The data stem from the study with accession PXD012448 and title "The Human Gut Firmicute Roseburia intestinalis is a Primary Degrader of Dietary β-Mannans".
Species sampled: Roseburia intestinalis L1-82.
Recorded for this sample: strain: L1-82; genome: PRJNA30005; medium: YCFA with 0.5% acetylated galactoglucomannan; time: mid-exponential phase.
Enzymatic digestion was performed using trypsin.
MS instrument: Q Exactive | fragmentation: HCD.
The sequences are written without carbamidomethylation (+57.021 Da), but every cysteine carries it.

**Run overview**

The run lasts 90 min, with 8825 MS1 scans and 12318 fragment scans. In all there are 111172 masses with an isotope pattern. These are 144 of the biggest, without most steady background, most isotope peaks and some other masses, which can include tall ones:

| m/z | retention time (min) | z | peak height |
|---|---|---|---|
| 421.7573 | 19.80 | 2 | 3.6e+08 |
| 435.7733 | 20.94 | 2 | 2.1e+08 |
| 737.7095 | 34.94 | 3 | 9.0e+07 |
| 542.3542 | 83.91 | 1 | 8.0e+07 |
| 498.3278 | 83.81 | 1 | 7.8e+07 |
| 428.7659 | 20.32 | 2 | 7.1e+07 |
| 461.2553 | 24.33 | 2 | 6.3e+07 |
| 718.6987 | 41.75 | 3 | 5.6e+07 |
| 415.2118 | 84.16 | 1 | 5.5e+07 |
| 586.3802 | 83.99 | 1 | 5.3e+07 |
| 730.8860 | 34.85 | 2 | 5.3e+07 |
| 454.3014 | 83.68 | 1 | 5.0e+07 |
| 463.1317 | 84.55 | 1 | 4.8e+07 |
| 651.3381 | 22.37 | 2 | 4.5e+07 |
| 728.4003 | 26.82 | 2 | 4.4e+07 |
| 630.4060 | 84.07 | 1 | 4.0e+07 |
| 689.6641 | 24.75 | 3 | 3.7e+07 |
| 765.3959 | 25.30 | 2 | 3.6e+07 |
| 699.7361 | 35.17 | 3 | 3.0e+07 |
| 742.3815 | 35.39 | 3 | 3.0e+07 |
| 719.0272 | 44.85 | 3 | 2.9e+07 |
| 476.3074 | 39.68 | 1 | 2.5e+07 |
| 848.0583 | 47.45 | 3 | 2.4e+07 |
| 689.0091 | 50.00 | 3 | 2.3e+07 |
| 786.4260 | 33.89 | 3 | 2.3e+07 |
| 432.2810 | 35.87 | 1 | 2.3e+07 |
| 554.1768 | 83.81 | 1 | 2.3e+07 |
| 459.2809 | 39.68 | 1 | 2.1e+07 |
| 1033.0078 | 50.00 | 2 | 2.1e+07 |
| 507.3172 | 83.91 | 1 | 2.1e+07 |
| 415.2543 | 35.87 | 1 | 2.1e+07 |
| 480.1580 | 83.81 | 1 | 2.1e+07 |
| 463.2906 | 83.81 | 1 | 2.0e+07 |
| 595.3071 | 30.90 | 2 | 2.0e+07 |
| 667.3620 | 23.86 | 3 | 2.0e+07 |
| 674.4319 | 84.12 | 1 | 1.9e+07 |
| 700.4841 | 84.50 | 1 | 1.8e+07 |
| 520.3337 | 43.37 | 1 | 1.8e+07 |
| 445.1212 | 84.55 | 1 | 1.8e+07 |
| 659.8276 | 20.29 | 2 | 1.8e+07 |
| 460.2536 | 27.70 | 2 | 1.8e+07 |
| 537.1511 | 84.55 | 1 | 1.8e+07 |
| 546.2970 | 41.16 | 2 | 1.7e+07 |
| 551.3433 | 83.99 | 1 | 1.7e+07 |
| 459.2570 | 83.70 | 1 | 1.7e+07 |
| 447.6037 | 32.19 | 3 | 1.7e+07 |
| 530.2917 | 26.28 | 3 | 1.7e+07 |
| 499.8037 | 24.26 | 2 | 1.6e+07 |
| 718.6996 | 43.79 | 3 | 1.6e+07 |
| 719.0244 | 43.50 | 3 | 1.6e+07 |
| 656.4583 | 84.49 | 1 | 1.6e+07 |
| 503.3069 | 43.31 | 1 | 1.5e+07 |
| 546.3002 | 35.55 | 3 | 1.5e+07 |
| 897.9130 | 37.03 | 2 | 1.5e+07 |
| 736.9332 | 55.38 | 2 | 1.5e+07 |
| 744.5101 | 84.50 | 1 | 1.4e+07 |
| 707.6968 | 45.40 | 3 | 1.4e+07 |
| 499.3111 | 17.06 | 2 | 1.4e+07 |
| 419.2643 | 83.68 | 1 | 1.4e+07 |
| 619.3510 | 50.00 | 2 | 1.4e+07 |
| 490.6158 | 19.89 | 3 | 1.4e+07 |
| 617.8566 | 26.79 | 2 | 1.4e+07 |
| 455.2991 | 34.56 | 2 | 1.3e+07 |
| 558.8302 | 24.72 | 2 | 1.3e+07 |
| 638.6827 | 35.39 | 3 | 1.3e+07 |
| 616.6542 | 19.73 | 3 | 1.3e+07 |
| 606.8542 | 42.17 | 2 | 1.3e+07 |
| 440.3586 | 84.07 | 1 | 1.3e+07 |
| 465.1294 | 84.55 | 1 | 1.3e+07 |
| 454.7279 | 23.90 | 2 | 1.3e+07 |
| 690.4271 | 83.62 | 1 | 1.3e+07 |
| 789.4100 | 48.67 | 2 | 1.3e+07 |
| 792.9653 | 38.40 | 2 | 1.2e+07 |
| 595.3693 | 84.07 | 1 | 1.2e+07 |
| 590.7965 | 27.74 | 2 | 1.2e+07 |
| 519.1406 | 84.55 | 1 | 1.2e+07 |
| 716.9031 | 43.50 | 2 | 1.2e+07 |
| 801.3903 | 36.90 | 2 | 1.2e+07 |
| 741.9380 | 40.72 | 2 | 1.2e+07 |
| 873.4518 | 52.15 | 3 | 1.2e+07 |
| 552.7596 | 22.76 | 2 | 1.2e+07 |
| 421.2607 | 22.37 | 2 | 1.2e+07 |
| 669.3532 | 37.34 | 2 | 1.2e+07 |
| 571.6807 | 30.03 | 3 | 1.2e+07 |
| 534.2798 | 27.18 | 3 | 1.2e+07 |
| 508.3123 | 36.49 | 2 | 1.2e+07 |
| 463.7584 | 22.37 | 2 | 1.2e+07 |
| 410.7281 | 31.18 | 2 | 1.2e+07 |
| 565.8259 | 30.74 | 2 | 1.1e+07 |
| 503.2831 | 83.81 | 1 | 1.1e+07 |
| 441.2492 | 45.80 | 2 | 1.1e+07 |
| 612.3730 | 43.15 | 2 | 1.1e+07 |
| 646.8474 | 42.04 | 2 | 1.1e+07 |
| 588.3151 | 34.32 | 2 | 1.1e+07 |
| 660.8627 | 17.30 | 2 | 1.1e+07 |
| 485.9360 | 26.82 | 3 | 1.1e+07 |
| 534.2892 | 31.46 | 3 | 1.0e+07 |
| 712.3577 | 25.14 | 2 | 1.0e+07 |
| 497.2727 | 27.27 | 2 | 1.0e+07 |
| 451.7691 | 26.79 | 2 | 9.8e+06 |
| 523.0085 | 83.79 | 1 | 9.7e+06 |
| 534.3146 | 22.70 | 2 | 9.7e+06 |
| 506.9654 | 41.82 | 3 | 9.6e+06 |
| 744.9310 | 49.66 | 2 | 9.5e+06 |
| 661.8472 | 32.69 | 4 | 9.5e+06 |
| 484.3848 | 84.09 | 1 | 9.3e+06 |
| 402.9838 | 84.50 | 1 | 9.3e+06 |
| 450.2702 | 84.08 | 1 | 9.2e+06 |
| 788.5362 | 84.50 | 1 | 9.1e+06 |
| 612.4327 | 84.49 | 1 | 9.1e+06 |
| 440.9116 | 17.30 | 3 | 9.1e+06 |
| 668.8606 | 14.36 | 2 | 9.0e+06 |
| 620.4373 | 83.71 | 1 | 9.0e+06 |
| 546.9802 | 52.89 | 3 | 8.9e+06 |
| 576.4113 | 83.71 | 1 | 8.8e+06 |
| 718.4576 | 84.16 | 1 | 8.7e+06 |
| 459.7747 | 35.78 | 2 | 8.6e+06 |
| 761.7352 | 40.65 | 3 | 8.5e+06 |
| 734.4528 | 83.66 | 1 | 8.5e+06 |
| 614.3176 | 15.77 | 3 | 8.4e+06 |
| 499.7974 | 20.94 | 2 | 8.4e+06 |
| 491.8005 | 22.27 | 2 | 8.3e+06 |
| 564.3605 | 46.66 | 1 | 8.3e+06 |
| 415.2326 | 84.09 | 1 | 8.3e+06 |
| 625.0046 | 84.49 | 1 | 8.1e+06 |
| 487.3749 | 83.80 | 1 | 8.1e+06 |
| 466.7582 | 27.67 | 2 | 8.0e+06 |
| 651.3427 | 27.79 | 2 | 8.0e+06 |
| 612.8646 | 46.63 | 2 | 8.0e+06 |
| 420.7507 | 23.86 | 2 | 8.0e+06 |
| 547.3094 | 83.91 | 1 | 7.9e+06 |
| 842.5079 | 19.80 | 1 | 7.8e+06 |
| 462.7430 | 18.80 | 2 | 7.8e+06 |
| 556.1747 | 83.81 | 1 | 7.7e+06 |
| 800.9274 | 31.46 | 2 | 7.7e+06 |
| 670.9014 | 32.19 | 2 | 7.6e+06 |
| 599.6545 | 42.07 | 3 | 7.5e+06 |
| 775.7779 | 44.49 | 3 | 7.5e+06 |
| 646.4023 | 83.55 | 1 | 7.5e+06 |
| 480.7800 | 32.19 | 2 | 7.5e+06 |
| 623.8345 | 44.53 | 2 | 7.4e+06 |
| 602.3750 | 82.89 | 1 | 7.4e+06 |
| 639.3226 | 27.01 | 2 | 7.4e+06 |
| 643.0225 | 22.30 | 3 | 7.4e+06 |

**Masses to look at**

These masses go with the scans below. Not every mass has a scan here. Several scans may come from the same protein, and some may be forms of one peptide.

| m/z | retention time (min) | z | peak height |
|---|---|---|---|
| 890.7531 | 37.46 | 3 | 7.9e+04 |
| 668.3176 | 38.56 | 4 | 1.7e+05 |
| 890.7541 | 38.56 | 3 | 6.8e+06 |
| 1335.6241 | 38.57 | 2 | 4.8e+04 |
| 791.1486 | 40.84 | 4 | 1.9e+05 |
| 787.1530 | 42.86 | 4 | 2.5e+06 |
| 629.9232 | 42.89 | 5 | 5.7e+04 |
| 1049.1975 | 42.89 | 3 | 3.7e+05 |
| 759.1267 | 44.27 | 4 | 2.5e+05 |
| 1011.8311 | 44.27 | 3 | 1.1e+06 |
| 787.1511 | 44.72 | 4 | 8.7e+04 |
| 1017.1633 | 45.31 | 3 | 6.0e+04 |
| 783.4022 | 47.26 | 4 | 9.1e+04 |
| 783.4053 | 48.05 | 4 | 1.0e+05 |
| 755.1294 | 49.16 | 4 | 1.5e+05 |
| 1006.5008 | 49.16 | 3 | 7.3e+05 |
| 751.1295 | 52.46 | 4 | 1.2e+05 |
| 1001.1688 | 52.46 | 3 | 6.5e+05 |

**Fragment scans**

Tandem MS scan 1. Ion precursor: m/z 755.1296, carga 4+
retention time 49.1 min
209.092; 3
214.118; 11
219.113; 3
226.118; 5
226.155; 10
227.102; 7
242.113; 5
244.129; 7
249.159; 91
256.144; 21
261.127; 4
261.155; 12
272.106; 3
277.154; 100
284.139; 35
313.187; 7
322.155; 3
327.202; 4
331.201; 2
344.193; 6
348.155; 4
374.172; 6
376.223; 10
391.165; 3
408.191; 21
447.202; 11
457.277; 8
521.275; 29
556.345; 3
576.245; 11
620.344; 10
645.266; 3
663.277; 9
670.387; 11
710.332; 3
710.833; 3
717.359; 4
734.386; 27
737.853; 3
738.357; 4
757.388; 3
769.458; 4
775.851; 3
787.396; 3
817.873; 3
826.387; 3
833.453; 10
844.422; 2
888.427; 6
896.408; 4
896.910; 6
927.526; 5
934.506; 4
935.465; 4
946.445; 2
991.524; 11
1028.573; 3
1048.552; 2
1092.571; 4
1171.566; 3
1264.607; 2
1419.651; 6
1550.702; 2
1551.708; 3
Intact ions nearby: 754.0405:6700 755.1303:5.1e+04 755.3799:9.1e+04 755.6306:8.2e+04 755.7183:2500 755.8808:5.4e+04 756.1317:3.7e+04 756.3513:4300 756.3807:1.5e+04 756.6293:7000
Sequence: LYVPWYESPKPEFTGMTGTVNVLM[Oxidation]NK, 90%
Labelled peaks:
b2	277.154
a2	249.159
int. PW	284.139
y4	521.275
y6	734.386
y3	408.191
int. PW-28	256.144
y2	261.155
int. PWYE	576.245
int. VN	214.118
y6-64	670.387
y9	991.524
int. PWY	447.202
y5	620.344
b3	376.223
int. PK	226.155
y7	833.453
int. PWYES	663.277
y4-64	457.277
int. SPK	313.187
y2-17	244.129
int. PE	227.102
y3-64	344.193
int. PEF	374.172
y9-64	927.526
int. NVL	327.202
y7-64	769.458
y8	934.506
y10	1092.571
int. LM[Oxidation]	261.127
y6-17	717.359
y5-64	556.345
y10-64	1028.573
y3-17	391.165
int. PE-18	209.092

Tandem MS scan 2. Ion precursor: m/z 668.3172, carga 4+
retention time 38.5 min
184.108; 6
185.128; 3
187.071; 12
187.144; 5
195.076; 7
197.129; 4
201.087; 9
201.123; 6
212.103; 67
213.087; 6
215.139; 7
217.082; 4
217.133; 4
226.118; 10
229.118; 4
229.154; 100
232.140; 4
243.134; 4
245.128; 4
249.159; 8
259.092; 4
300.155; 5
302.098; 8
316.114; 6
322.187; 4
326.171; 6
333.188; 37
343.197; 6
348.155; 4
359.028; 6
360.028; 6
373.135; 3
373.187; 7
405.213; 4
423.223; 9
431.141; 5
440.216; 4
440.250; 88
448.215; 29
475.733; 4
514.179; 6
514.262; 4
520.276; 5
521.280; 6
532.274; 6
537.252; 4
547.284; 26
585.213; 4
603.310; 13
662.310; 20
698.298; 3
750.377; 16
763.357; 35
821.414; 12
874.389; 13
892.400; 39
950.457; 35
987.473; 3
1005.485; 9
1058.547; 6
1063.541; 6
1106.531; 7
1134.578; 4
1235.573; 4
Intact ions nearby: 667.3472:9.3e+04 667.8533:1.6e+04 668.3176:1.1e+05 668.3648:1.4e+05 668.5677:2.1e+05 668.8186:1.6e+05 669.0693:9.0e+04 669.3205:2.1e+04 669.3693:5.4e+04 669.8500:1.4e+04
Sequence: KSTNTAFAELADGEETIETDVDTGR, 99%
Labelled peaks:
y8	892.400
y3	333.188
b9	950.457
y7	763.357
y4	448.215
y5	547.284
y6	662.310
b7	750.377
y8-18	874.389
b6	603.310
b8	821.414
int. AD	187.071
int. AE	201.087
y9	1005.485
int. DGE	302.098
int. TI	215.139
y10	1106.531
b5	532.274
b10	1063.541
int. GEE	316.114
int. TI-28	187.144
int. DGEE	431.141
b3-17	300.155
y11	1235.573
int. TD	217.082
b5-18	514.262
int. TI-18	197.129
b9^2	475.733
int. EL	243.134
int. EE	259.092
int. FAE	348.155
b11	1134.578
y2	232.140
int. ADGE	373.135
int. LA	185.128
y9-18	987.473

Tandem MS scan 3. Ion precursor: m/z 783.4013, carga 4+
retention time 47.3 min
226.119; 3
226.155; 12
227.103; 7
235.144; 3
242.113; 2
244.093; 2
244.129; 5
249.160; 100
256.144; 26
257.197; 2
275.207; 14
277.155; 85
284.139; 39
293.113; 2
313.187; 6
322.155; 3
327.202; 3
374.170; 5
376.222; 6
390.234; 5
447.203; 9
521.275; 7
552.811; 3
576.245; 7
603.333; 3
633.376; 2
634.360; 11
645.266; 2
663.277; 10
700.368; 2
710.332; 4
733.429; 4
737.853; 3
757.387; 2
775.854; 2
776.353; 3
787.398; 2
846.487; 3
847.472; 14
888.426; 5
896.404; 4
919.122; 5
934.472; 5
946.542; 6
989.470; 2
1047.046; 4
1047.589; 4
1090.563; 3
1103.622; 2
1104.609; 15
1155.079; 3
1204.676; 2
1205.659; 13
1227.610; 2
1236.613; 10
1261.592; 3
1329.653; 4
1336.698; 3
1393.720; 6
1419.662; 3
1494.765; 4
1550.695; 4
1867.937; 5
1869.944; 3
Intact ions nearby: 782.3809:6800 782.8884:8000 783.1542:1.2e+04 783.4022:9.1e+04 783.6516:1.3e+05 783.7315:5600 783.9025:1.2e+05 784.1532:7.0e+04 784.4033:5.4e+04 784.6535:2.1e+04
Compared with scan 1, this peptide measures about 113.09 Da heavier. The peaks in common include scan 1's b2 and b3. Moved by the same mass: scan 1's y3 to 521.275 (y4 here), y4 to 634.360 (y5 here), y5 to 733.429 (y6 here), y6 to 847.472 (y7 here), y7 to 946.542 (y8 here).
Sequence: LYVPWYESPKPEFTGMTGTVNVLMN[Deamidated]KK, 99%
Labelled peaks:
a2	249.160
b2	277.155
int. PW	284.139
int. PW-28	256.144
y10	1104.609
y2	275.207
y7	847.472
y11	1205.659
int. PK	226.155
y5	634.360
int. PWYES	663.277
y22^2	1236.613
int. PWY	447.203
y4	521.275
int. PWYE	576.245
int. PE	227.103
y13	1393.720
b3	376.222
int. SPK	313.187
y8	946.542
y24^3	919.122
y3	390.234
y17	1867.937
int. PEF	374.170
int. N[Deamidated]K	244.129
y17^2	934.472
y9	1047.589
y6	733.429
y19^2	1047.046
y23^2	1329.653
y14	1494.765
y20^2	1090.563
y10^2	552.811
y11^2	603.333
int. NVL	327.202
y12	1336.698
y21^2	1155.079
int. PKPEFT	700.368
y2-18	257.197
int. YE	293.113
y22-18^2	1227.610

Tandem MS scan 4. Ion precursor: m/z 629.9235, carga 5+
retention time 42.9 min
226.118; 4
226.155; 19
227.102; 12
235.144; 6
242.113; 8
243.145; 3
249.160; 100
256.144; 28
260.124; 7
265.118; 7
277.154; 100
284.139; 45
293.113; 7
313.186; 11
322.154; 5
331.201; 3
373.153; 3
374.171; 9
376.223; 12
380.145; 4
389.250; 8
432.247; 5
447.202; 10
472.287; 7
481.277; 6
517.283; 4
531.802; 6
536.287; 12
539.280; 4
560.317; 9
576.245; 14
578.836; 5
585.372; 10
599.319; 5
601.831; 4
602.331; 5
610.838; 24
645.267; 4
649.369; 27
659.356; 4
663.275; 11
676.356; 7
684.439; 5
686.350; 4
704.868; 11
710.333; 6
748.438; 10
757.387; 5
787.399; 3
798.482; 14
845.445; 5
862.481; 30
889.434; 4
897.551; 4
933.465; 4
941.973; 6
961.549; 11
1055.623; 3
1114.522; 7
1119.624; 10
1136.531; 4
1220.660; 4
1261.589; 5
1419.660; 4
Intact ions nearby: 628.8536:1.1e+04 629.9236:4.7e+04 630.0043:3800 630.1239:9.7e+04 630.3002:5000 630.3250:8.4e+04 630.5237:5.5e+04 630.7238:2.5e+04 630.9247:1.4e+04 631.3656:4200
Relative to scan 1, the neutral mass is about 128.09 Da heavier. Shared peaks include that scan's b2 and b3. Shifted by that mass: scan 1's y2 to 389.250 (y3 here), y3 to 536.287 (y4 here), y4 to 649.369 (y5 here), y5 to 748.438 (y6 here), y6 to 862.481 (y7 here).
Sequence: LYVPWYESPKPEFTGMTGTVNVLM[Oxidation]NKK, 99%
Labelled peaks:
b2	277.154
a2	249.160
int. PW	284.139
y7	862.481
int. PW-28	256.144
y5	649.369
y11^2	610.838
int. PK	226.155
y7-64	798.482
int. PWYE	576.245
b3	376.223
int. PE	227.102
y4	536.287
y8	961.549
y13^2	704.868
int. SPK	313.186
int. PWYES	663.275
int. PWY	447.202
y6	748.438
y5-64	585.372
y10	1119.624
y10^2	560.317
int. PEF	374.171
int. TGT-18	242.113
y3	389.250
int. YE	293.113
y4-64	472.287
int. TGT	260.124
y12^2	676.356
int. YE-28	265.118
y8^2	481.277
y17^2	941.973
y9^2	531.802
y11-18^2 iso1	602.331
y6-64	684.439
int. PKPEF	599.319
y11-64^2	578.836
y11-18^2	601.831
y8-64	897.551
int. YES	380.145
y11	1220.660
b5	659.356
b15-17^2	889.434
y10-64	1055.623
int. NK	243.145

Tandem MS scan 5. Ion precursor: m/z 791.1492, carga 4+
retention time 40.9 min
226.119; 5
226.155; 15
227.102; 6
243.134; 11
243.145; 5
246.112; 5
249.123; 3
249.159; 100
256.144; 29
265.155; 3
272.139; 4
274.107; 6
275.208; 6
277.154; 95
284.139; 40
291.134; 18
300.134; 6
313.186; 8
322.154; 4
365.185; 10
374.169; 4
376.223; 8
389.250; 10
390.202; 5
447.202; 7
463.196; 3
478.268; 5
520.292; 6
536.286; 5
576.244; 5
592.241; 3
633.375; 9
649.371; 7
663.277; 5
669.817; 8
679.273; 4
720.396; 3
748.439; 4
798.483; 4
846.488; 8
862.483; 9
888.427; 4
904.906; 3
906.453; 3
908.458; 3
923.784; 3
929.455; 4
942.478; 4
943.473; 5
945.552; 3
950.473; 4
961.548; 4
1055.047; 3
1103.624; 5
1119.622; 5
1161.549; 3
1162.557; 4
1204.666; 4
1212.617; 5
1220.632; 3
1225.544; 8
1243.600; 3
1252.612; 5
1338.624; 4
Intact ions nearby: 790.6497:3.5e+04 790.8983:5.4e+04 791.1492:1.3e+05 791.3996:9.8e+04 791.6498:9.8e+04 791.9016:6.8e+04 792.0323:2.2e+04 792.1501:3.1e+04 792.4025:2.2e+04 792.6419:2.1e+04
Against scan 4, this peptide measures about 15.99 Da heavier. Shared peaks include scan 4's b3, y3, y4, y5, y6, y7, y8 and y10.
Sequence: LYVPWYESPKPEFTGM[Oxidation]TGTVNVLM[Oxidation]NKK, 90%
Labelled peaks:
a2	249.159
b2	277.154
int. PW	284.139
int. PW-28	256.144
int. PK	226.155
y3	389.250
y7	862.483
int. SPK	313.186
b3	376.223
int. PWY	447.202
y5	649.371
y2	275.208
int. PE	227.102
int. PWYES	663.277
y10	1119.622
int. PWYE	576.244
int. NK	243.145
y4	536.286
y6	748.439
int. PEF	374.169
y8	961.548
y7-64	798.483
y24^3	929.455
int. PEFTGM[Oxidation]	679.273
y22-17^2	1243.600
int. FT	249.123

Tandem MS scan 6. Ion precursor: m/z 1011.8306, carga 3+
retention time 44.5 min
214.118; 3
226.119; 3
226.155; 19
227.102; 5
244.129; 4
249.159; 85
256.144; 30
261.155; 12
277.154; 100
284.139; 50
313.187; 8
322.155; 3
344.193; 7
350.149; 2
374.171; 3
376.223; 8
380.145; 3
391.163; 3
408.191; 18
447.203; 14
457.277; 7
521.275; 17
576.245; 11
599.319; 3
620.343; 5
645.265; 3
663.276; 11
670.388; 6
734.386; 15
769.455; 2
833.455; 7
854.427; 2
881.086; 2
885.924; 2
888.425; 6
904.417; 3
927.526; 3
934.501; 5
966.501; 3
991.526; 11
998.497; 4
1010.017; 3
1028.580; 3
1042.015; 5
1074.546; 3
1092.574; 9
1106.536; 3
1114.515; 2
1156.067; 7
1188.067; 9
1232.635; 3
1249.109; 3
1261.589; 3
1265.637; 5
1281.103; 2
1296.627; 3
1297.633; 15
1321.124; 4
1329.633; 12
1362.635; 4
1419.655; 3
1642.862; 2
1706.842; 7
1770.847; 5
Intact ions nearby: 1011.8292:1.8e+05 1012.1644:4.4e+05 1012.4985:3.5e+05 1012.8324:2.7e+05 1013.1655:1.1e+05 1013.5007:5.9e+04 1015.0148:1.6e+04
Relative to scan 1, the neutral mass is about 15.98 Da heavier. Shared peaks include that scan's y3, y4, y5, y6, y7, y8, y9 and y10.
Sequence: LYVPWYESPKPEFTGM[Oxidation]TGTVNVLM[Oxidation]NK, 99%
Labelled peaks:
b2	277.154
a2	249.159
int. PW	284.139
int. PW-28	256.144
int. PK	226.155
y3	408.191
y4	521.275
y6	734.386
y23-64^2	1297.633
int. PWY	447.203
y23^2	1329.633
y2	261.155
int. PWYES	663.276
y9	991.526
int. PWYE	576.245
y10	1092.574
y21^2	1188.067
b3	376.223
int. SPK	313.187
y4-64	457.277
y3-64	344.193
y16-64	1706.842
y21-64^2	1156.067
y7	833.455
y6-64	670.388
int. PE	227.102
y19^2	1042.015
y5	620.343
y16	1770.847
y8	934.501
y18^2	998.497
y23-17^2	1321.124
y2-17	244.129
y9-64	927.526
int. PEF	374.171
int. VN	214.118
y22-64^2	1249.109
y10-64	1028.580
y12-64	1232.635
y12	1296.627
int. WY-28	322.155
y3-17	391.163
y19-64^2	1010.017
int. YES	380.145
int. PKPEF	599.319
y18-64^2	966.501
y20^2	1106.536
y16^2	885.924
int. WY	350.149
y22^2	1281.103
y7-64	769.455

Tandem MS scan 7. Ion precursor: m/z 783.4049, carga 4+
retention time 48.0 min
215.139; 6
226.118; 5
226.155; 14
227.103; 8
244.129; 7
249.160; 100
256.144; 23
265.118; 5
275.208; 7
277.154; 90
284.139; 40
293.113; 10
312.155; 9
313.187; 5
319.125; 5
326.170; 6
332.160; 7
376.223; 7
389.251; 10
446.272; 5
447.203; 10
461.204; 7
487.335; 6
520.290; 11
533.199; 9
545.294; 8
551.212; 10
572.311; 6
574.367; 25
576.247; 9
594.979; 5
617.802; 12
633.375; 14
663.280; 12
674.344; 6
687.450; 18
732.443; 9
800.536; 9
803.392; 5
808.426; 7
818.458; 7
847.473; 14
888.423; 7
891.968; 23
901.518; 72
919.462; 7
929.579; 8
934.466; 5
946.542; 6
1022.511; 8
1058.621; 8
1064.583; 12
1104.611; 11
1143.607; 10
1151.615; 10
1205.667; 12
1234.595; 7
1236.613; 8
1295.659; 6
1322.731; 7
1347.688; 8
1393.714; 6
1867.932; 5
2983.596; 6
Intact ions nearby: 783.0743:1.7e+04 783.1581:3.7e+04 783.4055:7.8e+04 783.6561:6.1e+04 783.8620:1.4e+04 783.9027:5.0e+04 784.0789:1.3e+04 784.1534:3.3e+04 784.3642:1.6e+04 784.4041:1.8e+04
The same precursor as scan 3. A modification may sit on another residue here, which would move the fragments between the two sites. Recurring here: scan 3's y7, y8, y10, y11, y13, y17, y17^2 and y22^2.
Sequence: LYVPWYESPKPEFTGMTGTVN[Deamidated]VLMNKK, 90%
Labelled peaks:
a2	249.160
b2	277.154
y7	847.473
y5	633.375
int. PWYES	663.280
y11	1205.667
y4	520.290
y10	1104.611
y3	389.251
int. PWY	447.203
y6	732.443
int. PWYE	576.247
y22^2	1236.613
b3	376.223
y2	275.208
y13	1393.714
y8	946.542
y17^2	934.466
int. SPK	313.187
y17	1867.932

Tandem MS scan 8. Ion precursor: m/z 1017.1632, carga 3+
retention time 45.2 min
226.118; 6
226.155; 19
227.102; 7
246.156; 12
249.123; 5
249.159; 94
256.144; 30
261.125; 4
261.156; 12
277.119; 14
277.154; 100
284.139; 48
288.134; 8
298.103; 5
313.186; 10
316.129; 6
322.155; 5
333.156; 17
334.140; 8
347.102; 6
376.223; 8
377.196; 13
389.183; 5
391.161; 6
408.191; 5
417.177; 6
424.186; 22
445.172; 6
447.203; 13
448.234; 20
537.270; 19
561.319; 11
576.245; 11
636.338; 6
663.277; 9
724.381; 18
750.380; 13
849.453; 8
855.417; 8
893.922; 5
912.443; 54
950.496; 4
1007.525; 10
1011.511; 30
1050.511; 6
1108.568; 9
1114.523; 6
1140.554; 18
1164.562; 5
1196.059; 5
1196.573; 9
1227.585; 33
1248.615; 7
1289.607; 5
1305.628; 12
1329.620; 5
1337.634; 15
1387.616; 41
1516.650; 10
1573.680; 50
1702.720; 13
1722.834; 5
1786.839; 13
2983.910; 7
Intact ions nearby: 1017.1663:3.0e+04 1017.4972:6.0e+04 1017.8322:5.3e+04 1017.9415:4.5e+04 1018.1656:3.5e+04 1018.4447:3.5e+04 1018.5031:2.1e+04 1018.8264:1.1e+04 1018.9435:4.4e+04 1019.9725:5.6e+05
Compared with scan 6, the neutral mass is about 16.00 Da heavier. Shared peaks include that scan's b2, b3 and y2. Moved by the same mass: scan 6's y3 to 424.186, y4 to 537.270, y5 to 636.338, y6 to 750.380, y7 to 849.453.
Sequence: LYVPWYESPKPEFTGM[Oxidation]TGTVNVLM[Dioxidation]NK, 90%
Labelled peaks:
b2	277.154
a2	249.159
y3	424.186
y4	537.270
y23^2	1337.634
y16	1786.839
y6	750.380
int. PWY	447.203
y2	261.156
y23-64^2	1305.628
int. PWYE	576.245
y9	1007.525
int. SPK	313.186
int. PWYES	663.277
y10	1108.568
y7	849.453
b3	376.223
y5	636.338
y20^2	1114.523
int. LM[Dioxidation]N	391.161
y21^2	1196.059
y16^2	893.922
y16-64	1722.834
y8	950.496

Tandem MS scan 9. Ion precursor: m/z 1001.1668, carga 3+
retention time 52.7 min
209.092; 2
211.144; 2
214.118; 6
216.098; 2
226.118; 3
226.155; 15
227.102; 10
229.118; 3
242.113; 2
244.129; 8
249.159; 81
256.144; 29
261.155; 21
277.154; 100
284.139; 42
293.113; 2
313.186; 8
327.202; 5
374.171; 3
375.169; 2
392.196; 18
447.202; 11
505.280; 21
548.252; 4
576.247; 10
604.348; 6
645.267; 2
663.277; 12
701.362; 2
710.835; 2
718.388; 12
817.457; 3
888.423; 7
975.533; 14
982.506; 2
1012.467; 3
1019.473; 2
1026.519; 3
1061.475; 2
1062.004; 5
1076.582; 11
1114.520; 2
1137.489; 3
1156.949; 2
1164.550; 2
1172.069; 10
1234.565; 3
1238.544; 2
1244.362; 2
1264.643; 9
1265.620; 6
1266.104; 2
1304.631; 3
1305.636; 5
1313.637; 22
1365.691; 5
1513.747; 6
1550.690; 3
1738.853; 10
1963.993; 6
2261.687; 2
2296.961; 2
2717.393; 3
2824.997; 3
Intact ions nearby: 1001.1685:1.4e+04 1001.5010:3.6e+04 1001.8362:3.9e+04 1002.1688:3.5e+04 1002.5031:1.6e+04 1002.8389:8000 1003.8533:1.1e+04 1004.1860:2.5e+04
Against scan 1, this peptide measures about 16.01 Da lighter. The peaks in common include scan 1's b2 and y2. Shifted by that mass: scan 1's y5 to 604.348, y6 to 718.388, y7 to 817.457, y9 to 975.533, y10 to 1076.582.
Sequence: LYVPWYESPKPEFTGMTGTVNVLMNK, 99%
Labelled peaks:
b2	277.154
a2	249.159
int. PW	284.139
int. PW-28	256.144
y23^2	1313.637
y2	261.155
y4	505.280
y3	392.196
int. PK	226.155
y9	975.533
y6	718.388
int. PWYES	663.277
y10	1076.582
int. PWY	447.202
int. PWYE	576.247
y16	1738.853
int. PE	227.102
y21^2	1172.069
y12	1264.643
int. SPK	313.186
y2-17	244.129
y5	604.348
y18	1963.993
int. VN	214.118
int. NVL	327.202
y13	1365.691
b23^2	1305.636
int. PEF	374.171
y7	817.457
y23-18^2	1304.631
y6-17	701.362
int. PE-18	209.092
y18^2	982.506
int. YE	293.113
y3-17	375.169

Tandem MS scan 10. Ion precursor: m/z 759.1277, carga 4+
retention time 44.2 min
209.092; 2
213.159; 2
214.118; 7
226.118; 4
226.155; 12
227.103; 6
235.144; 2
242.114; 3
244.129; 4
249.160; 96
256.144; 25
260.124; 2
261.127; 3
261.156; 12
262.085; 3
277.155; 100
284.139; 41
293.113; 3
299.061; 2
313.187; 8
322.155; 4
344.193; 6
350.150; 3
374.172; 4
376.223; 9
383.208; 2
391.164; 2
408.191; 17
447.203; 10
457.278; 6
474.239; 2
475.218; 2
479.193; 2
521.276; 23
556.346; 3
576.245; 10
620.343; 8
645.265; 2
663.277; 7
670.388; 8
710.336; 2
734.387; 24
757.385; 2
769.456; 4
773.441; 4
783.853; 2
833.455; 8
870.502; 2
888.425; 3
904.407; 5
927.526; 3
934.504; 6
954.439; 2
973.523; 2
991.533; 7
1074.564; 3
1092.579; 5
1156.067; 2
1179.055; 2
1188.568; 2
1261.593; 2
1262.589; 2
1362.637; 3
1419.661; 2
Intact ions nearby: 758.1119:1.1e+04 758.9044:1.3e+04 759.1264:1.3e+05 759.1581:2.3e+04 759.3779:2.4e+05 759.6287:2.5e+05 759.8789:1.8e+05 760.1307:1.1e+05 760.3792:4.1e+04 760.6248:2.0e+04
The same neutral mass as scan 6, at another charge and at about the same time. The peaks in common include that scan's y3, y4, y5, y6, y7, y8, y9 and y10.
Sequence: LYVPWYESPKPEFTGM[Oxidation]TGTVNVLM[Oxidation]NK, 90%
Labelled peaks:
b2	277.155
a2	249.160
int. PW	284.139
int. PW-28	256.144
y6	734.387
y4	521.276
y3	408.191
y2	261.156
int. PK	226.155
int. PWY	447.203
int. PWYE	576.245
b3	376.223
y6-64	670.388
y7	833.455
y5	620.343
int. SPK	313.187
int. PWYES	663.277
int. VN	214.118
y9	991.533
int. PE	227.103
y8	934.504
y4-64	457.278
y3-64	344.193
y10	1092.579
y2-17	244.129
y7-64	769.456
int. PEF	374.172
int. WY-28	322.155
int. TGT-18	242.114
y10-18	1074.564
int. WY	350.150
y5-64	556.346
int. LM[Oxidation]	261.127
y9-64	927.526
int. YE	293.113
int. M[Oxidation]N	262.085
int. VL	213.159
y3-17	391.164
int. NVLM[Oxidation]	474.239
y8-64	870.502
int. WYE	479.193
int. VPW	383.208
int. PEFT	475.218
y21-18^2	1179.055
int. PE-18	209.092
int. TGT	260.124

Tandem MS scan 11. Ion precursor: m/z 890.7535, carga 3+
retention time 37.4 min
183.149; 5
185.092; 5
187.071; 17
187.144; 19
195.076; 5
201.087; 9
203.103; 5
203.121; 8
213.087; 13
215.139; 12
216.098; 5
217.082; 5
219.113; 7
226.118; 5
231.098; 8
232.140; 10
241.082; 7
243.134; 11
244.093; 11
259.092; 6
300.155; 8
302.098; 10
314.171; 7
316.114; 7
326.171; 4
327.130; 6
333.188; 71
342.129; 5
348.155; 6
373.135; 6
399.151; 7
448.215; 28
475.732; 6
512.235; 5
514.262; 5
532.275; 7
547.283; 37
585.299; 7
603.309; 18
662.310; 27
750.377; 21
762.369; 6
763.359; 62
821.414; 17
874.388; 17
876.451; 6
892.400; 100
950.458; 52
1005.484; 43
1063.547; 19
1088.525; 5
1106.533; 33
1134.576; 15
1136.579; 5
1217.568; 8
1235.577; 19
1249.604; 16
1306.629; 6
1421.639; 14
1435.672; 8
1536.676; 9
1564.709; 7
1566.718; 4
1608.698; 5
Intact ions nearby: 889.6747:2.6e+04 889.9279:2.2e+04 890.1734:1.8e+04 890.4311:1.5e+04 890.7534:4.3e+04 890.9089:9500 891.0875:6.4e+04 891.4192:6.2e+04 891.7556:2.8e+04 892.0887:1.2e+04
Same neutral mass as scan 2, in a different charge state. Recurring here: that scan's y4, y5, y6, y7, y8, y9, y10 and y11.
Sequence: KSTNTAFAELADGEETIETDVDTGR, 99%
Labelled peaks:
y8	892.400
y3	333.188
y7	763.359
b9	950.458
y9	1005.484
y5	547.283
y10	1106.533
y4	448.215
y6	662.310
b7	750.377
int. TI-28	187.144
y11	1235.577
b10	1063.547
b6	603.309
y8-18	874.388
b8	821.414
int. AD	187.071
b12	1249.604
b11	1134.576
y13	1421.639
int. ET-18	213.087
int. TI	215.139
int. EL	243.134
int. ADG	244.093
int. DGE	302.098
y2	232.140
y14	1536.676
int. AE	201.087
y11-18	1217.568
b3-17	300.155
b14	1435.672
int. ET	231.098
b15	1564.709
b5	532.275
int. AEL	314.171
int. GEE	316.114
int. EE-18	241.082
b6-18	585.299
int. AF	219.113
b13	1306.629
int. ADGE	373.135
b9^2	475.732
int. EE	259.092
int. FAE	348.155
b5-18	514.262
int. TD	217.082
y10-18	1088.525
y4-17^2	216.098
int. ET-28	203.103

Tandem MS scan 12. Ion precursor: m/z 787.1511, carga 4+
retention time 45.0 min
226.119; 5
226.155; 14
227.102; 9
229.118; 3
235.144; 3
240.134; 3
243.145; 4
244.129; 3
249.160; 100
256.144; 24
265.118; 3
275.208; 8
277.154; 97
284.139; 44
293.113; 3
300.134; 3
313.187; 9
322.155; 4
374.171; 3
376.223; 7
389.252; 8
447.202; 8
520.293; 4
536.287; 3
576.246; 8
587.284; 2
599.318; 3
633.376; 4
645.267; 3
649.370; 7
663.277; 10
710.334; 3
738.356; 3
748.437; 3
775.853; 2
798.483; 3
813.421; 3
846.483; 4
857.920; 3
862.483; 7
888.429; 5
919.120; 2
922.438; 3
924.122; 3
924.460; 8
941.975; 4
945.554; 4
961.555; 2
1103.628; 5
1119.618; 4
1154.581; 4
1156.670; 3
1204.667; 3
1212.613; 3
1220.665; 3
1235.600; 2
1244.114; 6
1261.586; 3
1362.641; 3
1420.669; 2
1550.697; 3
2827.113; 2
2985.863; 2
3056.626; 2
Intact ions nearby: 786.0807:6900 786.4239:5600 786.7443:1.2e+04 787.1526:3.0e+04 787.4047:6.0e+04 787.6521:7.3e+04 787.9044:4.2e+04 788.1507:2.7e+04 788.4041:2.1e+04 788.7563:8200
Same neutral mass as scan 4, at another charge, but 2 min later. Shared peaks include that scan's y4, y5, y6, y7, y8, y10, y11 and y17^2.
Sequence: LYVPWYESPKPEFTGMTGTVNVLM[Oxidation]NKK, 95%
Labelled peaks:
a2	249.160
b2	277.154
int. PW	284.139
int. PW-28	256.144
int. PK	226.155
int. PWYES	663.277
int. SPK	313.187
int. PE	227.102
y2	275.208
int. PWYE	576.246
int. PWY	447.202
y24^3 iso1	924.460
y3	389.252
y5	649.370
b3	376.223
y7	862.483
y22^2	1244.114
y10	1119.618
y17^2	941.975
int. NK	243.145
y11	1220.665
y7-64	798.483
int. PEF	374.171
y6	748.437
int. PKPEF	599.318
int. YE	293.113
int. YE-28	265.118
y24^3	924.122
y11-64	1156.670
y4	536.287
y8	961.555
y22-17^2	1235.600

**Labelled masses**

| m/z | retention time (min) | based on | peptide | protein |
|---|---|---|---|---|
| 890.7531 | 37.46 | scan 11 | KSTNTAFAELADGEETIETDVDTGR | Uncharacterized protein (C7GGY8) |
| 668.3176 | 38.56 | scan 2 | KSTNTAFAELADGEETIETDVDTGR | Uncharacterized protein (C7GGY8) |
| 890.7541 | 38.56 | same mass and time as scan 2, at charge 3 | KSTNTAFAELADGEETIETDVDTGR | Uncharacterized protein (C7GGY8) |
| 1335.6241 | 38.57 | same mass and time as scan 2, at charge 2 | KSTNTAFAELADGEETIETDVDTGR | Uncharacterized protein (C7GGY8) |
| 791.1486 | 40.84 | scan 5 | LYVPWYESPKPEFTGM[Oxidation]TGTVNVLM[Oxidation]NKK | Uncharacterized protein (C7GGY8) |
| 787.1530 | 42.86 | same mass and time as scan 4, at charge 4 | LYVPWYESPKPEFTGMTGTVNVLM[Oxidation]NKK | Uncharacterized protein (C7GGY8) |
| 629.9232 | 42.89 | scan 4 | LYVPWYESPKPEFTGMTGTVNVLM[Oxidation]NKK | Uncharacterized protein (C7GGY8) |
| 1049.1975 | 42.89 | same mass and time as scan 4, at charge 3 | LYVPWYESPKPEFTGMTGTVNVLM[Oxidation]NKK | Uncharacterized protein (C7GGY8) |
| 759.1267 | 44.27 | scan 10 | LYVPWYESPKPEFTGM[Oxidation]TGTVNVLM[Oxidation]NK | Uncharacterized protein (C7GGY8) |
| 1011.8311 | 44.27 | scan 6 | LYVPWYESPKPEFTGM[Oxidation]TGTVNVLM[Oxidation]NK | Uncharacterized protein (C7GGY8) |
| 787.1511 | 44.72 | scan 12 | LYVPWYESPKPEFTGMTGTVNVLM[Oxidation]NKK | Uncharacterized protein (C7GGY8) |
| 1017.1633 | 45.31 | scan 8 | LYVPWYESPKPEFTGM[Oxidation]TGTVNVLM[Dioxidation]NK | Uncharacterized protein (C7GGY8) |
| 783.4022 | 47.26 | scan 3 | LYVPWYESPKPEFTGMTGTVNVLMN[Deamidated]KK | Uncharacterized protein (C7GGY8) |
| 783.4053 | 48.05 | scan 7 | LYVPWYESPKPEFTGMTGTVN[Deamidated]VLMNKK | Uncharacterized protein (C7GGY8) |
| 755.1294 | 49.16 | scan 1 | LYVPWYESPKPEFTGMTGTVNVLM[Oxidation]NK | Uncharacterized protein (C7GGY8) |
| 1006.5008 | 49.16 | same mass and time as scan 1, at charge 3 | LYVPWYESPKPEFTGMTGTVNVLM[Oxidation]NK | Uncharacterized protein (C7GGY8) |
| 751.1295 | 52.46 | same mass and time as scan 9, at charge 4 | LYVPWYESPKPEFTGMTGTVNVLMNK | Uncharacterized protein (C7GGY8) |
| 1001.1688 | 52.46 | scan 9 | LYVPWYESPKPEFTGMTGTVNVLMNK | Uncharacterized protein (C7GGY8) |

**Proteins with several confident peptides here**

- Scans 1, 2, 3, 4, 5, 6, 7, 8, 9, 10, 11 and 12: 3 peptides of Uncharacterized protein (RIL182_01434, C7GGY8). These scans cover residues 88-138 of its 175 residues.